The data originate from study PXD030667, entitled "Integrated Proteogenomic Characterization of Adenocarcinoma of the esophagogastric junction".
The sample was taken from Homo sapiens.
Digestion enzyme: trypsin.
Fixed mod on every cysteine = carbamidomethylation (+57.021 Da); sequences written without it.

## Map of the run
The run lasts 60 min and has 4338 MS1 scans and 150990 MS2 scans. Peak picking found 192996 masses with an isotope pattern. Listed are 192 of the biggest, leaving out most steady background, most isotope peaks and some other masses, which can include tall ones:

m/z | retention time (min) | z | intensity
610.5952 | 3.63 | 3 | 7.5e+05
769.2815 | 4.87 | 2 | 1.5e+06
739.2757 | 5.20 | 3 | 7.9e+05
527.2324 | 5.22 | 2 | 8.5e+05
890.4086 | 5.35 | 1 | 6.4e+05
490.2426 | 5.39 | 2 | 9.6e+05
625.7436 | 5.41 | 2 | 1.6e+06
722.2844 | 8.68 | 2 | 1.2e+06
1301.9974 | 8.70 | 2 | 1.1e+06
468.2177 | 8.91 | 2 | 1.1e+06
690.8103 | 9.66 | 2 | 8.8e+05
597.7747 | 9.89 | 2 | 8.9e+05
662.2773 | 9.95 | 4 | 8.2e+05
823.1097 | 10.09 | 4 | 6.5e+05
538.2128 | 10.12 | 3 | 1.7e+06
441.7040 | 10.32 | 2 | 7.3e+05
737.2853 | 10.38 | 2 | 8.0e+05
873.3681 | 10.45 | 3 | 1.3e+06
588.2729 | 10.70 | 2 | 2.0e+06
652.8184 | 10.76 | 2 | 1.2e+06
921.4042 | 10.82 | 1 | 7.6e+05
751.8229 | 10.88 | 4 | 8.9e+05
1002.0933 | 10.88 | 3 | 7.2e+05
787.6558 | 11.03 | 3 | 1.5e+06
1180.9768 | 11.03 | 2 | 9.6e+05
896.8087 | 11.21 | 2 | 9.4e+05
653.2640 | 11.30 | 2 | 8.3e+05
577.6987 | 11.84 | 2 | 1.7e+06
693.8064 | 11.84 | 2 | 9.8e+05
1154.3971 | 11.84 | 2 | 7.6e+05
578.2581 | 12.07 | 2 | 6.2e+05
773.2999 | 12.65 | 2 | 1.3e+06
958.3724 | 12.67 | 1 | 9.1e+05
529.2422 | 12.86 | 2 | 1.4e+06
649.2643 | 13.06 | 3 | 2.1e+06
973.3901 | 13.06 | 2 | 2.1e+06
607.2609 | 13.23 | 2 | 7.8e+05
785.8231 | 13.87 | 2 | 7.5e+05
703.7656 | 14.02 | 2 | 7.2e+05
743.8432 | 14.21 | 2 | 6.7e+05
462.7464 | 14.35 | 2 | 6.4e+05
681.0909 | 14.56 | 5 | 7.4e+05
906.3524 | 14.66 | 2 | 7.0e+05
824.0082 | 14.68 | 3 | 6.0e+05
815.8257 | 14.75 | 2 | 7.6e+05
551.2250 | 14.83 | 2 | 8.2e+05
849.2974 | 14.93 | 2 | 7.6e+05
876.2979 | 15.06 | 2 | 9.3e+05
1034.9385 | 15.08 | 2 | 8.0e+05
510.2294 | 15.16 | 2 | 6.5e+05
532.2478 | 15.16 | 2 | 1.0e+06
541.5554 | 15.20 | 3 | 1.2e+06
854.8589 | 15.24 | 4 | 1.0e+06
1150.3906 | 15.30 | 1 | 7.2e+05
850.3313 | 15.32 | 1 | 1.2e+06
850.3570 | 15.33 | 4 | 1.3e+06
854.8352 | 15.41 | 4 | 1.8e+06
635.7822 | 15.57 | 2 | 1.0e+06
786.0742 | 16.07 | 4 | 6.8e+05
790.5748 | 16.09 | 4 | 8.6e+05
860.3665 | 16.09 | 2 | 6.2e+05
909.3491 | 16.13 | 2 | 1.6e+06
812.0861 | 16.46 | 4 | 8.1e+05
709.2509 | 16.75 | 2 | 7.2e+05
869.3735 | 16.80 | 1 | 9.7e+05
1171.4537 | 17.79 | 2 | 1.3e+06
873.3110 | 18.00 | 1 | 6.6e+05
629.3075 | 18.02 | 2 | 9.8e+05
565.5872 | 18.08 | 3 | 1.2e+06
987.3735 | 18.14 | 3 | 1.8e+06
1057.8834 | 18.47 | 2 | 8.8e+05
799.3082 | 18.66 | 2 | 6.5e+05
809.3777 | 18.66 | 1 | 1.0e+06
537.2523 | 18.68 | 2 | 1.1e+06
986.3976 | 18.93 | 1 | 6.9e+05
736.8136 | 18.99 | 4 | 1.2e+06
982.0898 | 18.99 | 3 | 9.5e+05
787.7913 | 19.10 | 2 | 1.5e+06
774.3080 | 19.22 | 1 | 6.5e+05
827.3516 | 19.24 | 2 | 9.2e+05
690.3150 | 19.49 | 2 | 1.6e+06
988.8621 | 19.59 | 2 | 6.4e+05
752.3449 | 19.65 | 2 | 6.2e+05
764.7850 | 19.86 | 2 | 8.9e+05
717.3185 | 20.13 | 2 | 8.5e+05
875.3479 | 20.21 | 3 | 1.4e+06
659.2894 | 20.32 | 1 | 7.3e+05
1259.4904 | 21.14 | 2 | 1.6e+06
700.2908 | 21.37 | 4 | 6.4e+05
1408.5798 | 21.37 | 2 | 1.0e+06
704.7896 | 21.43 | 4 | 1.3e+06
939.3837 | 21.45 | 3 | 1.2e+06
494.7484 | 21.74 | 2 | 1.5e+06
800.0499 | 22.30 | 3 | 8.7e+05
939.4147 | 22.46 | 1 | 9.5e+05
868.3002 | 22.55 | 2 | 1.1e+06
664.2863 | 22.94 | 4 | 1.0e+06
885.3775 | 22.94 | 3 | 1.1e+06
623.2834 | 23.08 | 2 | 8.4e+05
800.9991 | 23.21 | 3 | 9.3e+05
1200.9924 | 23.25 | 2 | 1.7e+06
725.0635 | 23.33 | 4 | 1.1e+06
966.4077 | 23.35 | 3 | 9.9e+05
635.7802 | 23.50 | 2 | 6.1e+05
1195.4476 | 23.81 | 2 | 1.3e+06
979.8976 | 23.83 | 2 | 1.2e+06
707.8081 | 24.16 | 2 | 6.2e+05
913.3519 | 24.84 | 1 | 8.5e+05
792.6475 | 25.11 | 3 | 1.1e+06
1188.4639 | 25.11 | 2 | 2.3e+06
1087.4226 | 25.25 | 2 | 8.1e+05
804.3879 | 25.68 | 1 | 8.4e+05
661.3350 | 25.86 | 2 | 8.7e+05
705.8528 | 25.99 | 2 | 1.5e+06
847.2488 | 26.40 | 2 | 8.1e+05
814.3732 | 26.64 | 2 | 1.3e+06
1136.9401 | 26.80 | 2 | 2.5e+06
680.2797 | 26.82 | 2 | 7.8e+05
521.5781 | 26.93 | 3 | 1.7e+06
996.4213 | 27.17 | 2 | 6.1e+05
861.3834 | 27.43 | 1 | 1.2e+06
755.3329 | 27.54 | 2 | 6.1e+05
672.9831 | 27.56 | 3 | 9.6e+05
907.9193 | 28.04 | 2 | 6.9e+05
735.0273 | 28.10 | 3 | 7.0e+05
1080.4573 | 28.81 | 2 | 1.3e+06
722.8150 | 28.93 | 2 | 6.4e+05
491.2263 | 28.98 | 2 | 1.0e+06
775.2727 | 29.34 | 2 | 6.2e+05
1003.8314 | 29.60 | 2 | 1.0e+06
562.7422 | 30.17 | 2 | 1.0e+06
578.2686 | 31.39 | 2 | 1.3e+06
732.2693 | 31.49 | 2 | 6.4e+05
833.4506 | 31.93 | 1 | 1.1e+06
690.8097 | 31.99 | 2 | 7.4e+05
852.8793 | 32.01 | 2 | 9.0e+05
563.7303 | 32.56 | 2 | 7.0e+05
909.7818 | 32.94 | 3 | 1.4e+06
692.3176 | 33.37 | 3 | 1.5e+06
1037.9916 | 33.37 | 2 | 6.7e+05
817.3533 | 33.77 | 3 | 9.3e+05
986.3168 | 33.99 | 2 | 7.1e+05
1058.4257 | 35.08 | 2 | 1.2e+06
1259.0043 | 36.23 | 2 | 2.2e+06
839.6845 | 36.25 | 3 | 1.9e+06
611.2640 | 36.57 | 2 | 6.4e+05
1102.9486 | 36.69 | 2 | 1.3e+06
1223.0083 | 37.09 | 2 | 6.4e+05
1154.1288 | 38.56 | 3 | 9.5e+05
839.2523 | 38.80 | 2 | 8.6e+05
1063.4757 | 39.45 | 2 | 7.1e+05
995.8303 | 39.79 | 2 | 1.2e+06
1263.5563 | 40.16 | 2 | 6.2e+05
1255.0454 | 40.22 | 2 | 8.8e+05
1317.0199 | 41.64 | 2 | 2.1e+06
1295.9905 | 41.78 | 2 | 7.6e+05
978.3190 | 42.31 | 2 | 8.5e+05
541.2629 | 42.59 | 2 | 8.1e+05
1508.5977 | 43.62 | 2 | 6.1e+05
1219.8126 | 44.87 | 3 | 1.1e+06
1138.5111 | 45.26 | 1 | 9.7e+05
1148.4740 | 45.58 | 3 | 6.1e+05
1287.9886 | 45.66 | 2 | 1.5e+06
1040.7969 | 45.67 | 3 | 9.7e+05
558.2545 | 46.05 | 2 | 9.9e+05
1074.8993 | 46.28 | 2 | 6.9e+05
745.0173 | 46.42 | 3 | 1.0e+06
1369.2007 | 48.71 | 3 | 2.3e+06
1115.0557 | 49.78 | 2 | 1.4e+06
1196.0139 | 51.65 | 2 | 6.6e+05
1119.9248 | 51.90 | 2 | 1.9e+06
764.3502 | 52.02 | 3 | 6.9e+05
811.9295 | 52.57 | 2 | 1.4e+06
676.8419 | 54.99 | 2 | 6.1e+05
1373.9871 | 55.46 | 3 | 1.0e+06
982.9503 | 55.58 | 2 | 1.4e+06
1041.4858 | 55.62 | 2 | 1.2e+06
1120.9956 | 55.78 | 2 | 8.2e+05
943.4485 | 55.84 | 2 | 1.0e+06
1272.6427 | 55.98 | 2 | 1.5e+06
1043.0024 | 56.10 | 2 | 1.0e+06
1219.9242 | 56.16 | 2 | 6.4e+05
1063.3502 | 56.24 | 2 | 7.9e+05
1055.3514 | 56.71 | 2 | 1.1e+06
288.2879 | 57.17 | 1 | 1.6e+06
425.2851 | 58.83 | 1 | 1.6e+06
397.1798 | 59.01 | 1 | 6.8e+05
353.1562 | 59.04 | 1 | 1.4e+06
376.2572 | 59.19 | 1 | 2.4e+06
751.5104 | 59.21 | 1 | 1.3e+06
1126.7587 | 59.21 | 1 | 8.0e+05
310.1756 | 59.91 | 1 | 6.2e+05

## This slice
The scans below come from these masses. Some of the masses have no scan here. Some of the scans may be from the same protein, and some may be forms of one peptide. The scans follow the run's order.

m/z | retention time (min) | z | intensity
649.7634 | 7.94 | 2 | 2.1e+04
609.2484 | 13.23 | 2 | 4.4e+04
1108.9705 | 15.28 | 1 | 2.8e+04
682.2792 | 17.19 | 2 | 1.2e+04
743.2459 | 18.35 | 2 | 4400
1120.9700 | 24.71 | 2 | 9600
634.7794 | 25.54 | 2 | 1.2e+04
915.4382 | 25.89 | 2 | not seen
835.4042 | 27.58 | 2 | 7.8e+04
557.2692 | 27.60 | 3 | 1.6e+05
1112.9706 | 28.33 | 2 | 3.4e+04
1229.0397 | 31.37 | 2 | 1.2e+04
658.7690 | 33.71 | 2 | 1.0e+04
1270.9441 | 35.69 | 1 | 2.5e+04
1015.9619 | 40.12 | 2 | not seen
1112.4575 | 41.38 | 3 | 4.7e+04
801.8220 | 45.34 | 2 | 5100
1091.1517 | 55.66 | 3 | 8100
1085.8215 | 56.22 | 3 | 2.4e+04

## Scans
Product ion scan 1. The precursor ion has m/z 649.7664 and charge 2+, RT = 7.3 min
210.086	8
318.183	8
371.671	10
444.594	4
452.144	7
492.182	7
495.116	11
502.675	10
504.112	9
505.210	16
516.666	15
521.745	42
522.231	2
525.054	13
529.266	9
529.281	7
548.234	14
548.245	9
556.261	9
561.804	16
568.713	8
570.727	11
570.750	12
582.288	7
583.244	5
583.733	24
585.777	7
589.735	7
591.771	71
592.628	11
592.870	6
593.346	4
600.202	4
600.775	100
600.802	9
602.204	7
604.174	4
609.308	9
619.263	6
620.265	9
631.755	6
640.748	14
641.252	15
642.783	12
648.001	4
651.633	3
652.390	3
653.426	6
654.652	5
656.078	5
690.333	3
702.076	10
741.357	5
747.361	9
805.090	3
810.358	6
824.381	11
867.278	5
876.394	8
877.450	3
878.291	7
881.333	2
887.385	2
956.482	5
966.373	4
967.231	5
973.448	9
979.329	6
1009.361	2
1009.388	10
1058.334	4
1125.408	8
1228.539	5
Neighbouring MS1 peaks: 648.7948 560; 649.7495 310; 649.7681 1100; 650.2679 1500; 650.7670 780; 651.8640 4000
Proposed sequence: ASS[+79.9663]PEKAEEDR (confident)
Matched peaks:
521.745	y9-H3PO4²⁺
548.234	y4
570.727	y9²⁺
582.288	b6-H3PO4
600.775	parent-H3PO4²⁺
619.263	y5
640.748	parent-H2O²⁺
641.252	parent-NH3²⁺
747.361	y6
876.394	y7
973.448	y8
1009.388	b9

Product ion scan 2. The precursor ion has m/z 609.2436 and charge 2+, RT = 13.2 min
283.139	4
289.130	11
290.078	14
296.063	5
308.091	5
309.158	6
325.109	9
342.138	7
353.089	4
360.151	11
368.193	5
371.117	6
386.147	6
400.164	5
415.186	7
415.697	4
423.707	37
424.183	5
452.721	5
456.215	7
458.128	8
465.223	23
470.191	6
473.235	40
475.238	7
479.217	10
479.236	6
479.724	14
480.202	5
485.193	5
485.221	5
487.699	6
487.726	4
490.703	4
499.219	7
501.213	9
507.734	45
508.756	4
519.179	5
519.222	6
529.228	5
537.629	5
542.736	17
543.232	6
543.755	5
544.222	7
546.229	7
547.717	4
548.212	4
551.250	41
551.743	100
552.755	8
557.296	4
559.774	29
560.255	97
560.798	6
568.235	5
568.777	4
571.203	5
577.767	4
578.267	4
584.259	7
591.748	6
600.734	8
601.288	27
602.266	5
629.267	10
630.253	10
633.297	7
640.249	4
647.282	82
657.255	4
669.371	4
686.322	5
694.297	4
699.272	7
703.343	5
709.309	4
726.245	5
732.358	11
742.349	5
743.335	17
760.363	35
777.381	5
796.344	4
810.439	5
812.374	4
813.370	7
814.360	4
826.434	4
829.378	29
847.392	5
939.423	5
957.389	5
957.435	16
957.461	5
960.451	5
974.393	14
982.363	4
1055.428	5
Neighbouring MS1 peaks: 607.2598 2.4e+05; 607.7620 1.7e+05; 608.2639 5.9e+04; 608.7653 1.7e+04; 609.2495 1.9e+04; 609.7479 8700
Proposed sequence: KCETQLS[+79.9663]QGS (likely) / KCETQLSQGS[+79.9663] (unlikely)
Matched peaks for the first candidate:
289.130	b2
290.078	internal CE
296.063	internal S[+79.9663]Q
360.151	y4-H3PO4
400.164	b3-H2O
458.128	y4
473.235	y5-H3PO4
501.213	b4-H2O
507.734	b9-H3PO4²⁺
519.222	b4
547.717	b9-H2O²⁺
548.212	b9-NH3²⁺
560.255	parent-H3PO4²⁺
571.203	y5
600.734	parent-NH3²⁺
601.288	y6-H3PO4
629.267	b5-H2O
630.253	b5-NH3
647.282	b5
699.272	y6
742.349	b6-H2O
743.335	b6-NH3
760.363	b6
829.378	b7-H3PO4
957.435	b8-H3PO4
1055.428	b8

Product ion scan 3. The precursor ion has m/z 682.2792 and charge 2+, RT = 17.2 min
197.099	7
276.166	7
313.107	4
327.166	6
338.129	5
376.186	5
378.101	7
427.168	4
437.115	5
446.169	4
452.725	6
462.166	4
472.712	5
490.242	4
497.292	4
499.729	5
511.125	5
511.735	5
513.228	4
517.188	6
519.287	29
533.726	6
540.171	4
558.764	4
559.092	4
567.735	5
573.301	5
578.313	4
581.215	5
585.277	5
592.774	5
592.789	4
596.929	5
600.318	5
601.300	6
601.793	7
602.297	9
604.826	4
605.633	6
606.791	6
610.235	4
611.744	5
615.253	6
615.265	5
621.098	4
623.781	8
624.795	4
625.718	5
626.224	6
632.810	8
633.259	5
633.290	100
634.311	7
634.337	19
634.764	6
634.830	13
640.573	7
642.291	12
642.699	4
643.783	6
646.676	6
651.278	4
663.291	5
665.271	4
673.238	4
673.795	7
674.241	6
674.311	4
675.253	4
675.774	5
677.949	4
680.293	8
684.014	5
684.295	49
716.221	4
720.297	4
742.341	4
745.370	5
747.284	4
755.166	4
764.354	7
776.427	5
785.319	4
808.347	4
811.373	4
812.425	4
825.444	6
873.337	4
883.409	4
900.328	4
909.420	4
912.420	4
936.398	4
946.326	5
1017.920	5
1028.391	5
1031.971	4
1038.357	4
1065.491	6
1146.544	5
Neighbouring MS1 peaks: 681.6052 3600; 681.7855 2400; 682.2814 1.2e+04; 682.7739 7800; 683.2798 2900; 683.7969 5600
Proposed sequence: M[+15.9949]S[+79.9663]GSEKEPQFK (likely) / M[+15.9949]SGS[+79.9663]EKEPQFK (unlikely)
Matched peaks for the first candidate:
519.287	y4
633.290	parent-H3PO4²⁺
716.221	b6
747.284	b7-H3PO4
776.427	y6

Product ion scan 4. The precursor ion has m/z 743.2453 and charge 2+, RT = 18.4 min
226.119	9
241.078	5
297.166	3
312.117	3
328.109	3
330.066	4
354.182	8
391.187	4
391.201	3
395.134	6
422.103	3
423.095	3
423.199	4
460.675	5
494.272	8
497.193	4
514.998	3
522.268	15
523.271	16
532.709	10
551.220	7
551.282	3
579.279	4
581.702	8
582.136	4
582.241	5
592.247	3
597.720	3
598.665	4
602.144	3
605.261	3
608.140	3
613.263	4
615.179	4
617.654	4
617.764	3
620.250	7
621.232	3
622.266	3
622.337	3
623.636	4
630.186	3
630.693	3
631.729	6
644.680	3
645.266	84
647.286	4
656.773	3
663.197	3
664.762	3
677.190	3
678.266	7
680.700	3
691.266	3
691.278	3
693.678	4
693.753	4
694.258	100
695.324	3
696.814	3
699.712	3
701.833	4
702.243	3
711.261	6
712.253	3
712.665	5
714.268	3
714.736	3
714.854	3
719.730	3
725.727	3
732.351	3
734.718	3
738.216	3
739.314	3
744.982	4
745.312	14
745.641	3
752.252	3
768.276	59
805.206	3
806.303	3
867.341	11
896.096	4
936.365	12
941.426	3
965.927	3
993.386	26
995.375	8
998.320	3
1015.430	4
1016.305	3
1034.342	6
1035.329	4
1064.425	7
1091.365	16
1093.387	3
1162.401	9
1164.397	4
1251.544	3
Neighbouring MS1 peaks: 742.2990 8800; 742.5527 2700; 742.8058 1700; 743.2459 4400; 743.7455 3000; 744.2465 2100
Proposed sequence: GS[+79.9663]VAGS[+79.9663]VGCCSER (confident)
Matched peaks:
226.119	b3-H3PO4
354.182	b5-H3PO4
391.187	y3
395.134	b4
497.193	y9-H3PO4²⁺
532.709	y10-H3PO4²⁺
551.220	y4
581.702	y10²⁺
582.241	y11-H3PO4²⁺
620.250	b7-H3PO4
694.258	parent-H3PO4²⁺
711.261	y5
714.736	y12²⁺
768.276	y6
867.341	y7
936.365	y8-H3PO4
993.386	y9-H3PO4
1034.342	y8
1064.425	y10-H3PO4
1091.365	y9
1162.401	y10

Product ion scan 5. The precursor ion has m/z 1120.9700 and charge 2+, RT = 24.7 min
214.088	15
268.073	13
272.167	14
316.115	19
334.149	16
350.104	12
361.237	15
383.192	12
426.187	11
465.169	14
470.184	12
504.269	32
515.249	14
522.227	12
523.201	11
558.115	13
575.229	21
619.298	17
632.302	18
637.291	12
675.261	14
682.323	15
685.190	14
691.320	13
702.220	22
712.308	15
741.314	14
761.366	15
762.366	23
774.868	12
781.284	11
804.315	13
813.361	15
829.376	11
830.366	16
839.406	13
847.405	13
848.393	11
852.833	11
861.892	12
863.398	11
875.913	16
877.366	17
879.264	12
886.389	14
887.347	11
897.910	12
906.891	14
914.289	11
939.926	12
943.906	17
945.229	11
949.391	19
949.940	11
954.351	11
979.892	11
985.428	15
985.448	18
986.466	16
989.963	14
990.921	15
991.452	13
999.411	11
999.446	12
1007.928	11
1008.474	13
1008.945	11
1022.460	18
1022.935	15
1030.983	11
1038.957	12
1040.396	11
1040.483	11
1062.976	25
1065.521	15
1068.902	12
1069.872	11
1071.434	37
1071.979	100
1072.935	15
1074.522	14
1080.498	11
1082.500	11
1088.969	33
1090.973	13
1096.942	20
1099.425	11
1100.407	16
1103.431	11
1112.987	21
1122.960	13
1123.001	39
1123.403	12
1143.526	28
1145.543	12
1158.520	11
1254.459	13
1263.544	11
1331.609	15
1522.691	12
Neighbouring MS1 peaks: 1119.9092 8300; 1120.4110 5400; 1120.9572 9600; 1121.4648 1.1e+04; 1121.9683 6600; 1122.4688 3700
Proposed sequence: VM[+15.9949]SSS[+79.9663]NPDLAGTHSAADEEVK (likely) / VM[+15.9949]SS[+79.9663]SNPDLAGTHSAADEEVK (unlikely) / VM[+15.9949]S[+79.9663]SSNPDLAGTHSAADEEVK (unlikely)
Matched peaks for the first candidate:
316.115	internal ADE
334.149	b3
504.269	y4
619.298	y5
685.190	b6-NH3
702.220	b6
761.366	y7
848.393	y8
861.892	y17-H3PO4²⁺
914.289	b8
949.391	b19-H3PO4²⁺
985.448	y9
1022.460	y20-H3PO4²⁺
1071.434	y20²⁺
1071.979	parent-H3PO4²⁺
1088.969	parent-CH4SO²⁺
1143.526	y11
1158.520	b12-H3PO4
1522.691	y15-NH3

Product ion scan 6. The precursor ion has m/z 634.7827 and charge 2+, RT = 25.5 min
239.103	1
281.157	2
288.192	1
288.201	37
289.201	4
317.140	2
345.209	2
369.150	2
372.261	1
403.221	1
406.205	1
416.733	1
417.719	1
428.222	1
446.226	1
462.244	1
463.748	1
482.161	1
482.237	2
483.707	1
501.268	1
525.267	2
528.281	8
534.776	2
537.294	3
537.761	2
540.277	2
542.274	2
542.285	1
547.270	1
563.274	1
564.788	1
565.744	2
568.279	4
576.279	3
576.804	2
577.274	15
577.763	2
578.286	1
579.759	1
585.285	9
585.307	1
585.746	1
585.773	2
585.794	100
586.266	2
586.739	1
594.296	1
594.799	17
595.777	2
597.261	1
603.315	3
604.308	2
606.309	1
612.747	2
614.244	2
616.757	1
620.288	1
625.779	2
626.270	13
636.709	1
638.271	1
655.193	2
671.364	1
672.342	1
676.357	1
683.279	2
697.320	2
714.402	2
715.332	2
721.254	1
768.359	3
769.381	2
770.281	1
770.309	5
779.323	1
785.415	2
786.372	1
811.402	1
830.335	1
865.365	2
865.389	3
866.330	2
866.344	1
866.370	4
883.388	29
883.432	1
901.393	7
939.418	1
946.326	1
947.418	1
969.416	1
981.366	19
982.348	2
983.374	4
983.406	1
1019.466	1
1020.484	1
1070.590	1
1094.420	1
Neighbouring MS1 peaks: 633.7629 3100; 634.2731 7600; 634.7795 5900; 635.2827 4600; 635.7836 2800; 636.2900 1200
Proposed sequence: DGGRLS[+79.9663]EADIR (confident)
Matched peaks:
288.201	y2
369.150	b4-NH3
482.237	b5-NH3
528.281	y10-H3PO4²⁺
568.279	b6-H3PO4
577.274	y10²⁺
585.307	y5-H2O
585.794	parent-H3PO4²⁺
603.315	y5
625.779	parent-H2O²⁺
626.270	parent-NH3²⁺
672.342	y6-H3PO4
697.320	b7-H3PO4
768.359	b8-H3PO4
770.309	y6
785.415	y7-H3PO4
865.389	y7-H2O
866.344	b8
866.370	y7-NH3
883.388	y7
981.366	b9

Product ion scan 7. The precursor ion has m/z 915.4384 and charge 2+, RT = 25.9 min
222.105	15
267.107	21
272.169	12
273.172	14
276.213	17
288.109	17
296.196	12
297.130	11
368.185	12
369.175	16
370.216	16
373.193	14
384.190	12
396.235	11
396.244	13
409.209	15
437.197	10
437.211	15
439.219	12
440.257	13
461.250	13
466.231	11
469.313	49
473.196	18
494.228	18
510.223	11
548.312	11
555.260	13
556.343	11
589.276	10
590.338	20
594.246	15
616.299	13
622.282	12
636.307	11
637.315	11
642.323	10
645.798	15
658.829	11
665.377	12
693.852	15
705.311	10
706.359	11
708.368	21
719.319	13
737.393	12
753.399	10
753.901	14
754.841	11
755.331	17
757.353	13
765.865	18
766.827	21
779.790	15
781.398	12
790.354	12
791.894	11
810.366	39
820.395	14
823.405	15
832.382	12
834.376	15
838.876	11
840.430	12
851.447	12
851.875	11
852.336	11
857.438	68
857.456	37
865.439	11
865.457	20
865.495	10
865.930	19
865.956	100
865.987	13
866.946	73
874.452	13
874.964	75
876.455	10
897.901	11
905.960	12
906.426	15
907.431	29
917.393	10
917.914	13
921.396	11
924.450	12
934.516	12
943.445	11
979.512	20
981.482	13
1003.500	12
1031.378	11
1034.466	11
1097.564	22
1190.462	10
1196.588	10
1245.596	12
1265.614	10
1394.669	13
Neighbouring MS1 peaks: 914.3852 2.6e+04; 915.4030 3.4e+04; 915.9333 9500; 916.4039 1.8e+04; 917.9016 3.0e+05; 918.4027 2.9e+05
Proposed sequence: LGEHGQLDGLSSS[+79.9663]PPKK (possible) / LGEHGQLDGLS[+79.9663]SSPPKK (unlikely) / LGEHGQLDGLSS[+79.9663]SPPKK (unlikely)
Matched peaks for the first candidate:
437.211	b4
469.313	y4
494.228	b5
589.276	b12-NH3²⁺
622.282	b6
636.307	y5
757.353	y14-NH3²⁺
765.865	y14²⁺
781.398	y15-H3PO4²⁺
810.366	y7
832.382	b8-H2O
906.426	parent-H2O²⁺
907.431	b9
1003.500	b10-NH3

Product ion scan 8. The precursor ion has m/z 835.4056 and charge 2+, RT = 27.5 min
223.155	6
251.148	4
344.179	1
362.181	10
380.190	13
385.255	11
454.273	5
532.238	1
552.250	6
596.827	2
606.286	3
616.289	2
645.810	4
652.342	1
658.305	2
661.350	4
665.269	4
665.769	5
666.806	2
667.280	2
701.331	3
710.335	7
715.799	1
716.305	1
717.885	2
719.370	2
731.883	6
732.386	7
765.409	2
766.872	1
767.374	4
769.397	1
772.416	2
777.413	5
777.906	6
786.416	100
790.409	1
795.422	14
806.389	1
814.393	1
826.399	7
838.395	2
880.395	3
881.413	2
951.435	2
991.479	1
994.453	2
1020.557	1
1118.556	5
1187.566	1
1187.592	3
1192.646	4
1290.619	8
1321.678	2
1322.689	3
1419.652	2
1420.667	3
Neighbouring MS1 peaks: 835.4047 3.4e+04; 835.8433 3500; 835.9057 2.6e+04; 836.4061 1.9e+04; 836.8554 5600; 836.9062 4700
Proposed sequence: HIEPELAGRDS[+79.9663]PIR (confident)
Matched peaks:
223.155	a2
251.148	b2
362.181	b3-H2O
380.190	b3
385.255	y3
454.273	y4-H3PO4
552.250	y4
596.827	y11-H3PO4²⁺
606.286	b5
645.810	y11²⁺
661.350	y12-H3PO4²⁺
667.280	y5
701.331	y12-H2O²⁺
710.335	y12²⁺
717.885	y13-H3PO4²⁺
719.370	b6
766.872	y13²⁺
786.416	parent-H3PO4²⁺
790.409	b7
826.399	parent-H2O²⁺
880.395	y7
951.435	y8
1118.556	b10
1187.592	b11-H3PO4
1192.646	y11-H3PO4
1290.619	y11
1321.678	y12-H3PO4
1322.689	y12-H3PO4 M+1
1419.652	y12
1420.667	y12 M+1

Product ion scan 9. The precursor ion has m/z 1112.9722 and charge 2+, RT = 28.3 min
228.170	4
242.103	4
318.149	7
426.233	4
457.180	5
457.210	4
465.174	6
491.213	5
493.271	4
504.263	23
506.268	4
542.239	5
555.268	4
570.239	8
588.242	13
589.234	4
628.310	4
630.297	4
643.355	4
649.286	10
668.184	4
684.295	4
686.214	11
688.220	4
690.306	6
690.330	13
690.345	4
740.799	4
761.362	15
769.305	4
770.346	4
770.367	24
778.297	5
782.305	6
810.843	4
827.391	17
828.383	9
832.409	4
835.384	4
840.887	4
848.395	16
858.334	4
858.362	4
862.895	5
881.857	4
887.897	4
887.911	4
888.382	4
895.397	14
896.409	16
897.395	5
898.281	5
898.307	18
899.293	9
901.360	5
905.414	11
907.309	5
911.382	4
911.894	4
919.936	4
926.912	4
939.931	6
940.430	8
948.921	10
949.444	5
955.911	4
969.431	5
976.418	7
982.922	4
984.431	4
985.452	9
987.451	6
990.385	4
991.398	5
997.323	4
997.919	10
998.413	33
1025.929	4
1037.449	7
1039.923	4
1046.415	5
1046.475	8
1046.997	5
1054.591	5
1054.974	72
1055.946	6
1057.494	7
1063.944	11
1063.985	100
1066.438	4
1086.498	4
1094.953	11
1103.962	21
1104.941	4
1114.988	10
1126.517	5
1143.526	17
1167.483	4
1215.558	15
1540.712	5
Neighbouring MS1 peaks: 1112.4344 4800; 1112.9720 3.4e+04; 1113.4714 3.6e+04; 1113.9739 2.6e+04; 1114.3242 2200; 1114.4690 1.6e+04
Proposed sequence: VMSSS[+79.9663]NPDLAGTHSAADEEVK (likely) / VMSS[+79.9663]SNPDLAGTHSAADEEVK (unlikely)
Matched peaks for the first candidate:
228.170	y2-H2O
318.149	b3
504.263	y4
588.242	b6-H3PO4
686.214	b6
690.330	y6
761.362	y7
770.367	y15²⁺
827.391	y16²⁺
848.395	y8
898.307	b8
905.414	y18-H3PO4²⁺
948.921	y19-H3PO4²⁺
984.431	b10-H3PO4
985.452	y9
990.385	b19²⁺
997.919	y19²⁺
1039.923	b20²⁺
1063.985	parent-H3PO4²⁺
1086.498	y10
1103.962	parent-H2O²⁺
1126.517	y11-NH3
1143.526	y11

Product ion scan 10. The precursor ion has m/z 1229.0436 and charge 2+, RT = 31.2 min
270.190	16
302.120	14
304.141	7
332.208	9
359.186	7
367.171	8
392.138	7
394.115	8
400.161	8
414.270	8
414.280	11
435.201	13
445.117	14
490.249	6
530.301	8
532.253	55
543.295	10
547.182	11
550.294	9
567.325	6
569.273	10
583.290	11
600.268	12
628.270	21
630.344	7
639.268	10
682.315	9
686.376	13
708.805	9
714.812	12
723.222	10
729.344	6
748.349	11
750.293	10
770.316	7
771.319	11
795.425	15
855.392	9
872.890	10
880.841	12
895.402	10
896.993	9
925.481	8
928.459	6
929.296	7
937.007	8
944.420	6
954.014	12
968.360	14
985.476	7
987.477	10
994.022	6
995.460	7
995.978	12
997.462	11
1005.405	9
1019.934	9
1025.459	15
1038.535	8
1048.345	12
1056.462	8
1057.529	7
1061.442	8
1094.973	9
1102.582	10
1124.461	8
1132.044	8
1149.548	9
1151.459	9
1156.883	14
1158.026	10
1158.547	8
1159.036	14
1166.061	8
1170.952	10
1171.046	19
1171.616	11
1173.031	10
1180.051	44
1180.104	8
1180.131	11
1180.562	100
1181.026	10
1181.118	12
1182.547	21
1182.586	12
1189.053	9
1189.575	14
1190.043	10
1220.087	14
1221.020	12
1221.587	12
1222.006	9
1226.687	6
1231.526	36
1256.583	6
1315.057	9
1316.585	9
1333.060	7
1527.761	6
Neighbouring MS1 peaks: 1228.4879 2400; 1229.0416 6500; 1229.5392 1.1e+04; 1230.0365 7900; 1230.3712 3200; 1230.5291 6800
Proposed sequence: ANEAGGQVGPEAPRPPETS[+79.9663]PEMR (possible)
Matched peaks:
435.201	y3
532.253	y4
628.270	b7
987.477	y19-H3PO4²⁺
1025.459	y9-H3PO4
1180.051	parent-H3PO4²⁺
1180.562	parent-H3PO4²⁺ M+1

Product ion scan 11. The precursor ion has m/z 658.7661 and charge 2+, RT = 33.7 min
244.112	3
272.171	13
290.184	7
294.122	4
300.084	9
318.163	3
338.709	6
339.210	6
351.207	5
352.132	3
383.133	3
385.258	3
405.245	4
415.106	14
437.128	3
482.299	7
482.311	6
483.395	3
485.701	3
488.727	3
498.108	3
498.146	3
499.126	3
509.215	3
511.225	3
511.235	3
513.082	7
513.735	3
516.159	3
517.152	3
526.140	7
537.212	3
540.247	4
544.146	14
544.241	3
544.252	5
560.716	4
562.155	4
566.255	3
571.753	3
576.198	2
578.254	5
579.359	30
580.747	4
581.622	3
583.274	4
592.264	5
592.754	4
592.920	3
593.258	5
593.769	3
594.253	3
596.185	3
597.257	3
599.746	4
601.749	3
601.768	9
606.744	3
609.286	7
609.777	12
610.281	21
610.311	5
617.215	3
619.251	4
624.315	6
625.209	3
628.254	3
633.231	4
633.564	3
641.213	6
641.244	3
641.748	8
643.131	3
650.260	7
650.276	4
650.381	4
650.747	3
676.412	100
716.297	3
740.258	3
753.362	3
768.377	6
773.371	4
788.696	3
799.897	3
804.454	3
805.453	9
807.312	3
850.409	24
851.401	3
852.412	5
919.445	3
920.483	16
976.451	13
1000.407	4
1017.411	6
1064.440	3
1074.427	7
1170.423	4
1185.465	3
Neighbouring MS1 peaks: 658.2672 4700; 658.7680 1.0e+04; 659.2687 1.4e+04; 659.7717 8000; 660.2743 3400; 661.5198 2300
Proposed sequence: NQGS[+79.9663]PEICGFK (confident)
Matched peaks:
351.207	y3
488.727	y9-H3PO4²⁺
509.215	y8²⁺
511.235	y4
592.754	y10-H2O²⁺
593.258	y10-H2O²⁺ M+1
601.749	y10²⁺
609.777	parent-H3PO4²⁺
624.315	y5
650.260	parent-NH3²⁺
753.362	y6
850.409	y7
919.445	y8-H3PO4
976.451	y9-H3PO4
1017.411	y8
1074.427	y9
1170.423	b10
1185.465	y10-NH3

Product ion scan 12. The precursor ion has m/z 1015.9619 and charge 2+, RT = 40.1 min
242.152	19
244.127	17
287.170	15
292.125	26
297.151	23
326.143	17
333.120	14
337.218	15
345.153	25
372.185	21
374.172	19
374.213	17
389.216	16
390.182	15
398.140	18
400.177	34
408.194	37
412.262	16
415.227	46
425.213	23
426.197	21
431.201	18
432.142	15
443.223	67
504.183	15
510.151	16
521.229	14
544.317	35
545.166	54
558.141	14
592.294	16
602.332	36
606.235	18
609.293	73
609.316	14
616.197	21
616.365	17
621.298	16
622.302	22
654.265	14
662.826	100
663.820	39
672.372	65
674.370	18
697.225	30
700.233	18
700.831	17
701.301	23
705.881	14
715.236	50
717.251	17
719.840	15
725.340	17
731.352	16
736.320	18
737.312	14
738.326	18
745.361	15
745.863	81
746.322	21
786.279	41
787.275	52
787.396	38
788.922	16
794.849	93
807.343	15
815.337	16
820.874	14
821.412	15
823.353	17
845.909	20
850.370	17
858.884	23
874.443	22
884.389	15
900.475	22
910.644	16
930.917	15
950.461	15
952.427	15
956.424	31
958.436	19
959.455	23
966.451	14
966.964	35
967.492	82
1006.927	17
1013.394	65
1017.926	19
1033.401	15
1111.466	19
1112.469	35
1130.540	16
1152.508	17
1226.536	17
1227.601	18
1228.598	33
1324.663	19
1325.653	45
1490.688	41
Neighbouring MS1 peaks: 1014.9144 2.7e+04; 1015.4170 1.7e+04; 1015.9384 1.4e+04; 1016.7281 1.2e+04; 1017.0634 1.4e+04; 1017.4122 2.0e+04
Proposed sequence: VGSAQPS[+79.9663]PPDDLDAGGLAQR (confident)
Matched peaks:
244.127	b3
297.151	b4-H2O
374.213	y3
415.227	a5
425.213	b5-H2O
426.197	b5-NH3
443.223	b5
544.317	y5
609.293	b7-H3PO4
662.826	y13²⁺
672.372	y7
737.312	y14-H2O²⁺
745.863	y15-H3PO4²⁺
746.322	y14²⁺
787.396	y8
794.849	y15²⁺
850.370	y16-NH3²⁺
858.884	y16²⁺
900.475	y9
966.964	parent-H3PO4²⁺
1130.540	y11
1227.601	y12
1324.663	y13

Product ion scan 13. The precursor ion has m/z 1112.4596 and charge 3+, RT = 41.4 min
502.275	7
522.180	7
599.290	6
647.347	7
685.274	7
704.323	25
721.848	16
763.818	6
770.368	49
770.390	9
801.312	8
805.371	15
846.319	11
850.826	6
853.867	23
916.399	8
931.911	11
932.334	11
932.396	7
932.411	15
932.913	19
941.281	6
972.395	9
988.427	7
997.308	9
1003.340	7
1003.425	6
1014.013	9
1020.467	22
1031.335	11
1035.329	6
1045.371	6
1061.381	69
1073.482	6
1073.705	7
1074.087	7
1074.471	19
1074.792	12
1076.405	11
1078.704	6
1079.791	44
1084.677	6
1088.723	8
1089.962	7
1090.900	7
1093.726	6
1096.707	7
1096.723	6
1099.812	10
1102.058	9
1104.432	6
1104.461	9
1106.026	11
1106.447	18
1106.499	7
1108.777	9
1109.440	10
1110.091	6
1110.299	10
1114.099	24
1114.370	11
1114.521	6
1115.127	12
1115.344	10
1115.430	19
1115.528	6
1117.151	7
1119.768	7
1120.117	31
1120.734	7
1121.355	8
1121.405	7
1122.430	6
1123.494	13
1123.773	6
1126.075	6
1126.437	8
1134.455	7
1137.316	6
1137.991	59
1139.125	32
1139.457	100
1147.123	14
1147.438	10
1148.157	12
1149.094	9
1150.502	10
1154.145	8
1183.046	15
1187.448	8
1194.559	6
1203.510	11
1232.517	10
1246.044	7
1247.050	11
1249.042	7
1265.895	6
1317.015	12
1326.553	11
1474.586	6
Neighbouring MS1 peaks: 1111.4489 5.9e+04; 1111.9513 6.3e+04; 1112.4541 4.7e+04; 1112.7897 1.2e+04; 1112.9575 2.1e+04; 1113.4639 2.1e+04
Proposed sequence: TEQDPNCSEPDAEGVS[+79.9663]PPPVESQTPMDVDK (probable)
Matched peaks:
685.274	b6
704.323	y6
721.848	y13²⁺
770.368	y14²⁺
805.371	y7
853.867	y15²⁺
916.399	y8-NH3
931.911	y17²⁺
932.334	b8
932.411	y17²⁺ M+1
932.913	y17²⁺ M+2
1003.425	y9-NH3
1020.467	y9
1061.381	b9
1079.791	parent-H3PO4³⁺
1106.447	parent-H2O³⁺
1137.991	y21²⁺

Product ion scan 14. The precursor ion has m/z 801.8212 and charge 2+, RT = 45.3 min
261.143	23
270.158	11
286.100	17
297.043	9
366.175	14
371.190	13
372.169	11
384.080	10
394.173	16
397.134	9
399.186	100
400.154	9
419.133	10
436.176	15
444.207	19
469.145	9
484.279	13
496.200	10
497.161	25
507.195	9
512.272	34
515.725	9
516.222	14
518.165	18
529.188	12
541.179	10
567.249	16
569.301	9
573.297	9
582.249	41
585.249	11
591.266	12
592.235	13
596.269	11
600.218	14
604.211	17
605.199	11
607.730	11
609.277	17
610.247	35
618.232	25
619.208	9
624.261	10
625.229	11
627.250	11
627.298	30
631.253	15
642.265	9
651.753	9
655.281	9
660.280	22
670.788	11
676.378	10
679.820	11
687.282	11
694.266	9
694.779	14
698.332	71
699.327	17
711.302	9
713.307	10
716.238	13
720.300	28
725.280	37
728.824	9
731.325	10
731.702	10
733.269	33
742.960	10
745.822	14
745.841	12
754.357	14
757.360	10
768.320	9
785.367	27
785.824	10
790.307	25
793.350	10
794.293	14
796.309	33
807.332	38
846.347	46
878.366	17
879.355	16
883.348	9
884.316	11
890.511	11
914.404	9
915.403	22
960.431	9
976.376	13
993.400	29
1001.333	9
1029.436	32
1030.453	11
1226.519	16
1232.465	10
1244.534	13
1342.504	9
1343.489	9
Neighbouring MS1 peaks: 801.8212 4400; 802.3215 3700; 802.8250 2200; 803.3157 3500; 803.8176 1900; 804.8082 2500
Proposed sequence: S[+79.9663]ESLIDASEDSQLE (possible) / SES[+79.9663]LIDASEDSQLE (possible)
Matched peaks for the first candidate:
261.143	y2
286.100	b3-H3PO4
297.043	b2
371.190	y3-H2O
384.080	b3
399.186	b4-H3PO4
444.207	internal DSQL
497.161	b4
512.272	b5-H3PO4
582.249	a5
591.266	y5
592.235	b5-H2O
610.247	b5
627.298	b6-H3PO4
698.332	b7-H3PO4
720.300	y6
725.280	b6
768.320	a7
785.367	b8-H3PO4
790.307	y7-NH3
796.309	b7
807.332	y7
878.366	y8
883.348	b8
914.404	b9-H3PO4
976.376	y9-NH3
993.400	y9
1029.436	b10-H3PO4
1244.534	b12-H3PO4
1342.504	b12

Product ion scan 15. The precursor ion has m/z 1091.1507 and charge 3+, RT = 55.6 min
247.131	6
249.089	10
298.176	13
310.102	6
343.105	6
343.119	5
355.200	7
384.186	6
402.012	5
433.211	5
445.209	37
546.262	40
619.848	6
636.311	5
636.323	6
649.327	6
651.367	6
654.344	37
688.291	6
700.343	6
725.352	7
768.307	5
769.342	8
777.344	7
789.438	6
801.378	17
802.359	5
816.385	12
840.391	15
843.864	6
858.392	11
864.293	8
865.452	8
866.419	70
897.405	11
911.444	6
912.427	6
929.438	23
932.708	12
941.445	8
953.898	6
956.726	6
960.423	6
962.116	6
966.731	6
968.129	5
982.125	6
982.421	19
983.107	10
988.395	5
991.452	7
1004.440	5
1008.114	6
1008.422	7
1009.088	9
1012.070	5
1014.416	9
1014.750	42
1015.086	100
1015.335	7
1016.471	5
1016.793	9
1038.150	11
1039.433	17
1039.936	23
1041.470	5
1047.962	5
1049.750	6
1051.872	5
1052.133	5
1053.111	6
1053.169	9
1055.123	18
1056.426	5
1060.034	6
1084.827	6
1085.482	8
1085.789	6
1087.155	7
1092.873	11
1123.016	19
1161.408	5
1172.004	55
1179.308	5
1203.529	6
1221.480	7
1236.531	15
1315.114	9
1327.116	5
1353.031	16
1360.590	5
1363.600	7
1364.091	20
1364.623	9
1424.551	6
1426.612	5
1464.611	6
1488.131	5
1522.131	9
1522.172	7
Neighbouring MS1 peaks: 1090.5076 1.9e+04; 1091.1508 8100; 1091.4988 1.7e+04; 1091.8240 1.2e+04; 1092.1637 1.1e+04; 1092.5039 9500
Proposed sequence: [+42.0106]-AALM[+15.9949]TPGTGAPPAPGDFSGEGS[+79.9663]QGLPDPSPEPK (probable)
Matched peaks:
298.176	b3
355.200	y3-H2O
384.186	internal PGTGA
433.211	internal ALM[+15.9949]T
445.209	b4
546.262	b5
636.323	y6-H2O
654.344	y6
700.343	b7
801.378	b8
840.391	b9-H2O
858.392	b9
866.419	y8
929.438	b10
953.898	y18-NH3²⁺
1039.433	y20²⁺
1039.936	y20²⁺ M+1
1085.482	parent-NH3³⁺
1123.016	y23-H3PO4²⁺
1172.004	y23²⁺
1363.600	y28²⁺
1364.091	y28²⁺ M+1

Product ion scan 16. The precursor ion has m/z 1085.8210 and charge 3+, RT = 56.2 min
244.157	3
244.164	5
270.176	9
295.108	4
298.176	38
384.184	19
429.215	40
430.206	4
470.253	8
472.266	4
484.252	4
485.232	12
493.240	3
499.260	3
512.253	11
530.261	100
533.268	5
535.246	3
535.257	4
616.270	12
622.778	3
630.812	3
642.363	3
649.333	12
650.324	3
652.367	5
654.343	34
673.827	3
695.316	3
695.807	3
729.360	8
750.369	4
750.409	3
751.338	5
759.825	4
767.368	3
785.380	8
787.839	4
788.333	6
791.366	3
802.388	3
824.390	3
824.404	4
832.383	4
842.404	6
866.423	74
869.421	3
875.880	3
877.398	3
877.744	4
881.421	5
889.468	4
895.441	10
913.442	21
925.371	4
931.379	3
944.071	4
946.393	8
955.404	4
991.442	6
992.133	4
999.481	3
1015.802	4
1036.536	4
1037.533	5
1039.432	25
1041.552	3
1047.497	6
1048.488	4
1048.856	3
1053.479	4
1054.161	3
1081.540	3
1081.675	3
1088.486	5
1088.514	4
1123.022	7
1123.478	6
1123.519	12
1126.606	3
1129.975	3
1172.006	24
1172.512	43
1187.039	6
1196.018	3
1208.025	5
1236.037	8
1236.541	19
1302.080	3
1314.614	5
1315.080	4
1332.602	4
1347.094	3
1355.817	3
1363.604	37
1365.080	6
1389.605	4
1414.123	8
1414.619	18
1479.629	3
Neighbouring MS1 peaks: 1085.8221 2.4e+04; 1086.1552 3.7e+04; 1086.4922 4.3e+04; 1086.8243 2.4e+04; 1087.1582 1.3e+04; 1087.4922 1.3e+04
Relative to scan 15, the neutral mass is about 15.99 Da lighter. Recurring here: scan 15's b3, y6, y8, y20²⁺, y23²⁺ and y28²⁺. Moved by the same mass: that scan's b4 to 429.215, b5 to 530.261, b8 to 785.380, b9 to 842.404, b10 to 913.442.
Proposed sequence: [+42.0106]-AALMTPGTGAPPAPGDFSGEGS[+79.9663]QGLPDPSPEPK (likely) / [+42.0106]-AALMTPGTGAPPAPGDFS[+79.9663]GEGSQGLPDPSPEPK (unlikely)
Matched peaks for the first candidate:
244.164	y2
270.176	a3
298.176	b3
384.184	internal PGTGA
429.215	b4
470.253	y4
512.253	b5-H2O
530.261	b5
535.246	internal PPAPGD
654.343	y6
767.368	b8-H2O
785.380	b8
787.839	y15²⁺
824.404	b9-H2O
842.404	b9
866.423	y8
895.441	b10-H2O
913.442	b10
1036.536	y10
1037.533	y10 M+1
1039.432	y20²⁺
1123.022	y23-H3PO4²⁺
1123.478	y22²⁺
1123.519	y23-H3PO4²⁺ M+1
1172.006	y23²⁺
1172.512	y23²⁺ M+1
1187.039	y25-H3PO4²⁺
1236.037	y25²⁺
1236.541	y25²⁺ M+1
1314.614	y28-H3PO4²⁺
1315.080	y27²⁺
1363.604	y28²⁺
1414.123	y29²⁺
1414.619	y29²⁺ M+1
1479.629	y30²⁺

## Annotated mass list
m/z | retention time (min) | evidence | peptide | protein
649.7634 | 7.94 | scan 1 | ASS[+79.9663]PEKAEEDR | EHBP1L1
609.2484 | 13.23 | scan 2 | KCETQLS[+79.9663]QGS (site uncertain) | DOCK8
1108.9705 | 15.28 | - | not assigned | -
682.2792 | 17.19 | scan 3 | M[+15.9949]S[+79.9663]GSEKEPQFK (site uncertain) | CCZ1
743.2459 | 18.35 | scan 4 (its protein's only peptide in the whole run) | GS[+79.9663]VAGS[+79.9663]VGCCSER | DSC2 (rests on one peptide)
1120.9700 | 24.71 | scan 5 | VM[+15.9949]SSS[+79.9663]NPDLAGTHSAADEEVK (site uncertain) | DOCK8
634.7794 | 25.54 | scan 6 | DGGRLS[+79.9663]EADIR | TYMP
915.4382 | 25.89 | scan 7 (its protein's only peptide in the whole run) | LGEHGQLDGLSSS[+79.9663]PPKK (only a guess) | UBXN7, if the peptide is right (rests on one peptide)
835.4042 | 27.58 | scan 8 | HIEPELAGRDS[+79.9663]PIR | CCZ1
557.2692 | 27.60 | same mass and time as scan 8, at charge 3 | HIEPELAGRDS[+79.9663]PIR | CCZ1
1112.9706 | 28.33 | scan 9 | VMSSS[+79.9663]NPDLAGTHSAADEEVK (site uncertain) | DOCK8
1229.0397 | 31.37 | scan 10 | ANEAGGQVGPEAPRPPETS[+79.9663]PEMR (uncertain) | EHBP1L1, if the peptide is right
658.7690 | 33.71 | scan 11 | NQGS[+79.9663]PEICGFK | DOCK8
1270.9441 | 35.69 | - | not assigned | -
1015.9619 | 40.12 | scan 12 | VGSAQPS[+79.9663]PPDDLDAGGLAQR | EHBP1L1
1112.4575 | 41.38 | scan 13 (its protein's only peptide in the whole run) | TEQDPNCSEPDAEGVS[+79.9663]PPPVESQTPMDVDK | PKNOX1 (rests on one peptide)
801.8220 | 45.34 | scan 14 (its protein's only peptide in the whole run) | S[+79.9663]ESLIDASEDSQLE (site uncertain) | UBXN7 (rests on one peptide)
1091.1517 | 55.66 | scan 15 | [+42.0106]-AALM[+15.9949]TPGTGAPPAPGDFSGEGS[+79.9663]QGLPDPSPEPK | TYMP
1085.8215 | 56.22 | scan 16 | [+42.0106]-AALMTPGTGAPPAPGDFSGEGS[+79.9663]QGLPDPSPEPK (site uncertain) | TYMP

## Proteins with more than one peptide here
- Scans 1 and 12: 2 peptides of EH domain-binding protein 1-like protein 1 (EHBP1L1, Q8N3D4). These scans cover residues 1015-1025 and 1162-1181 of its 1523 residues. Scan 10 may belong here too.
- Scans 2, 5, 9 and 11: 3 peptides of Dedicator of cytokinesis protein 8 (DOCK8, Q8NF50). These scans cover residues 136-146, 900-920 and 2090-2099 of its 2099 residues.
- Scans 3 and 8: 2 peptides of Vacuolar fusion protein CCZ1 homolog (CCZ1, P86791). These scans cover residues 256-269 and 367-377 of its 482 residues.
- Scans 6, 15 and 16: 2 peptides of Thymidine phosphorylase (TYMP, P19971). These scans cover residues 2-34 and 45-55 of its 482 residues.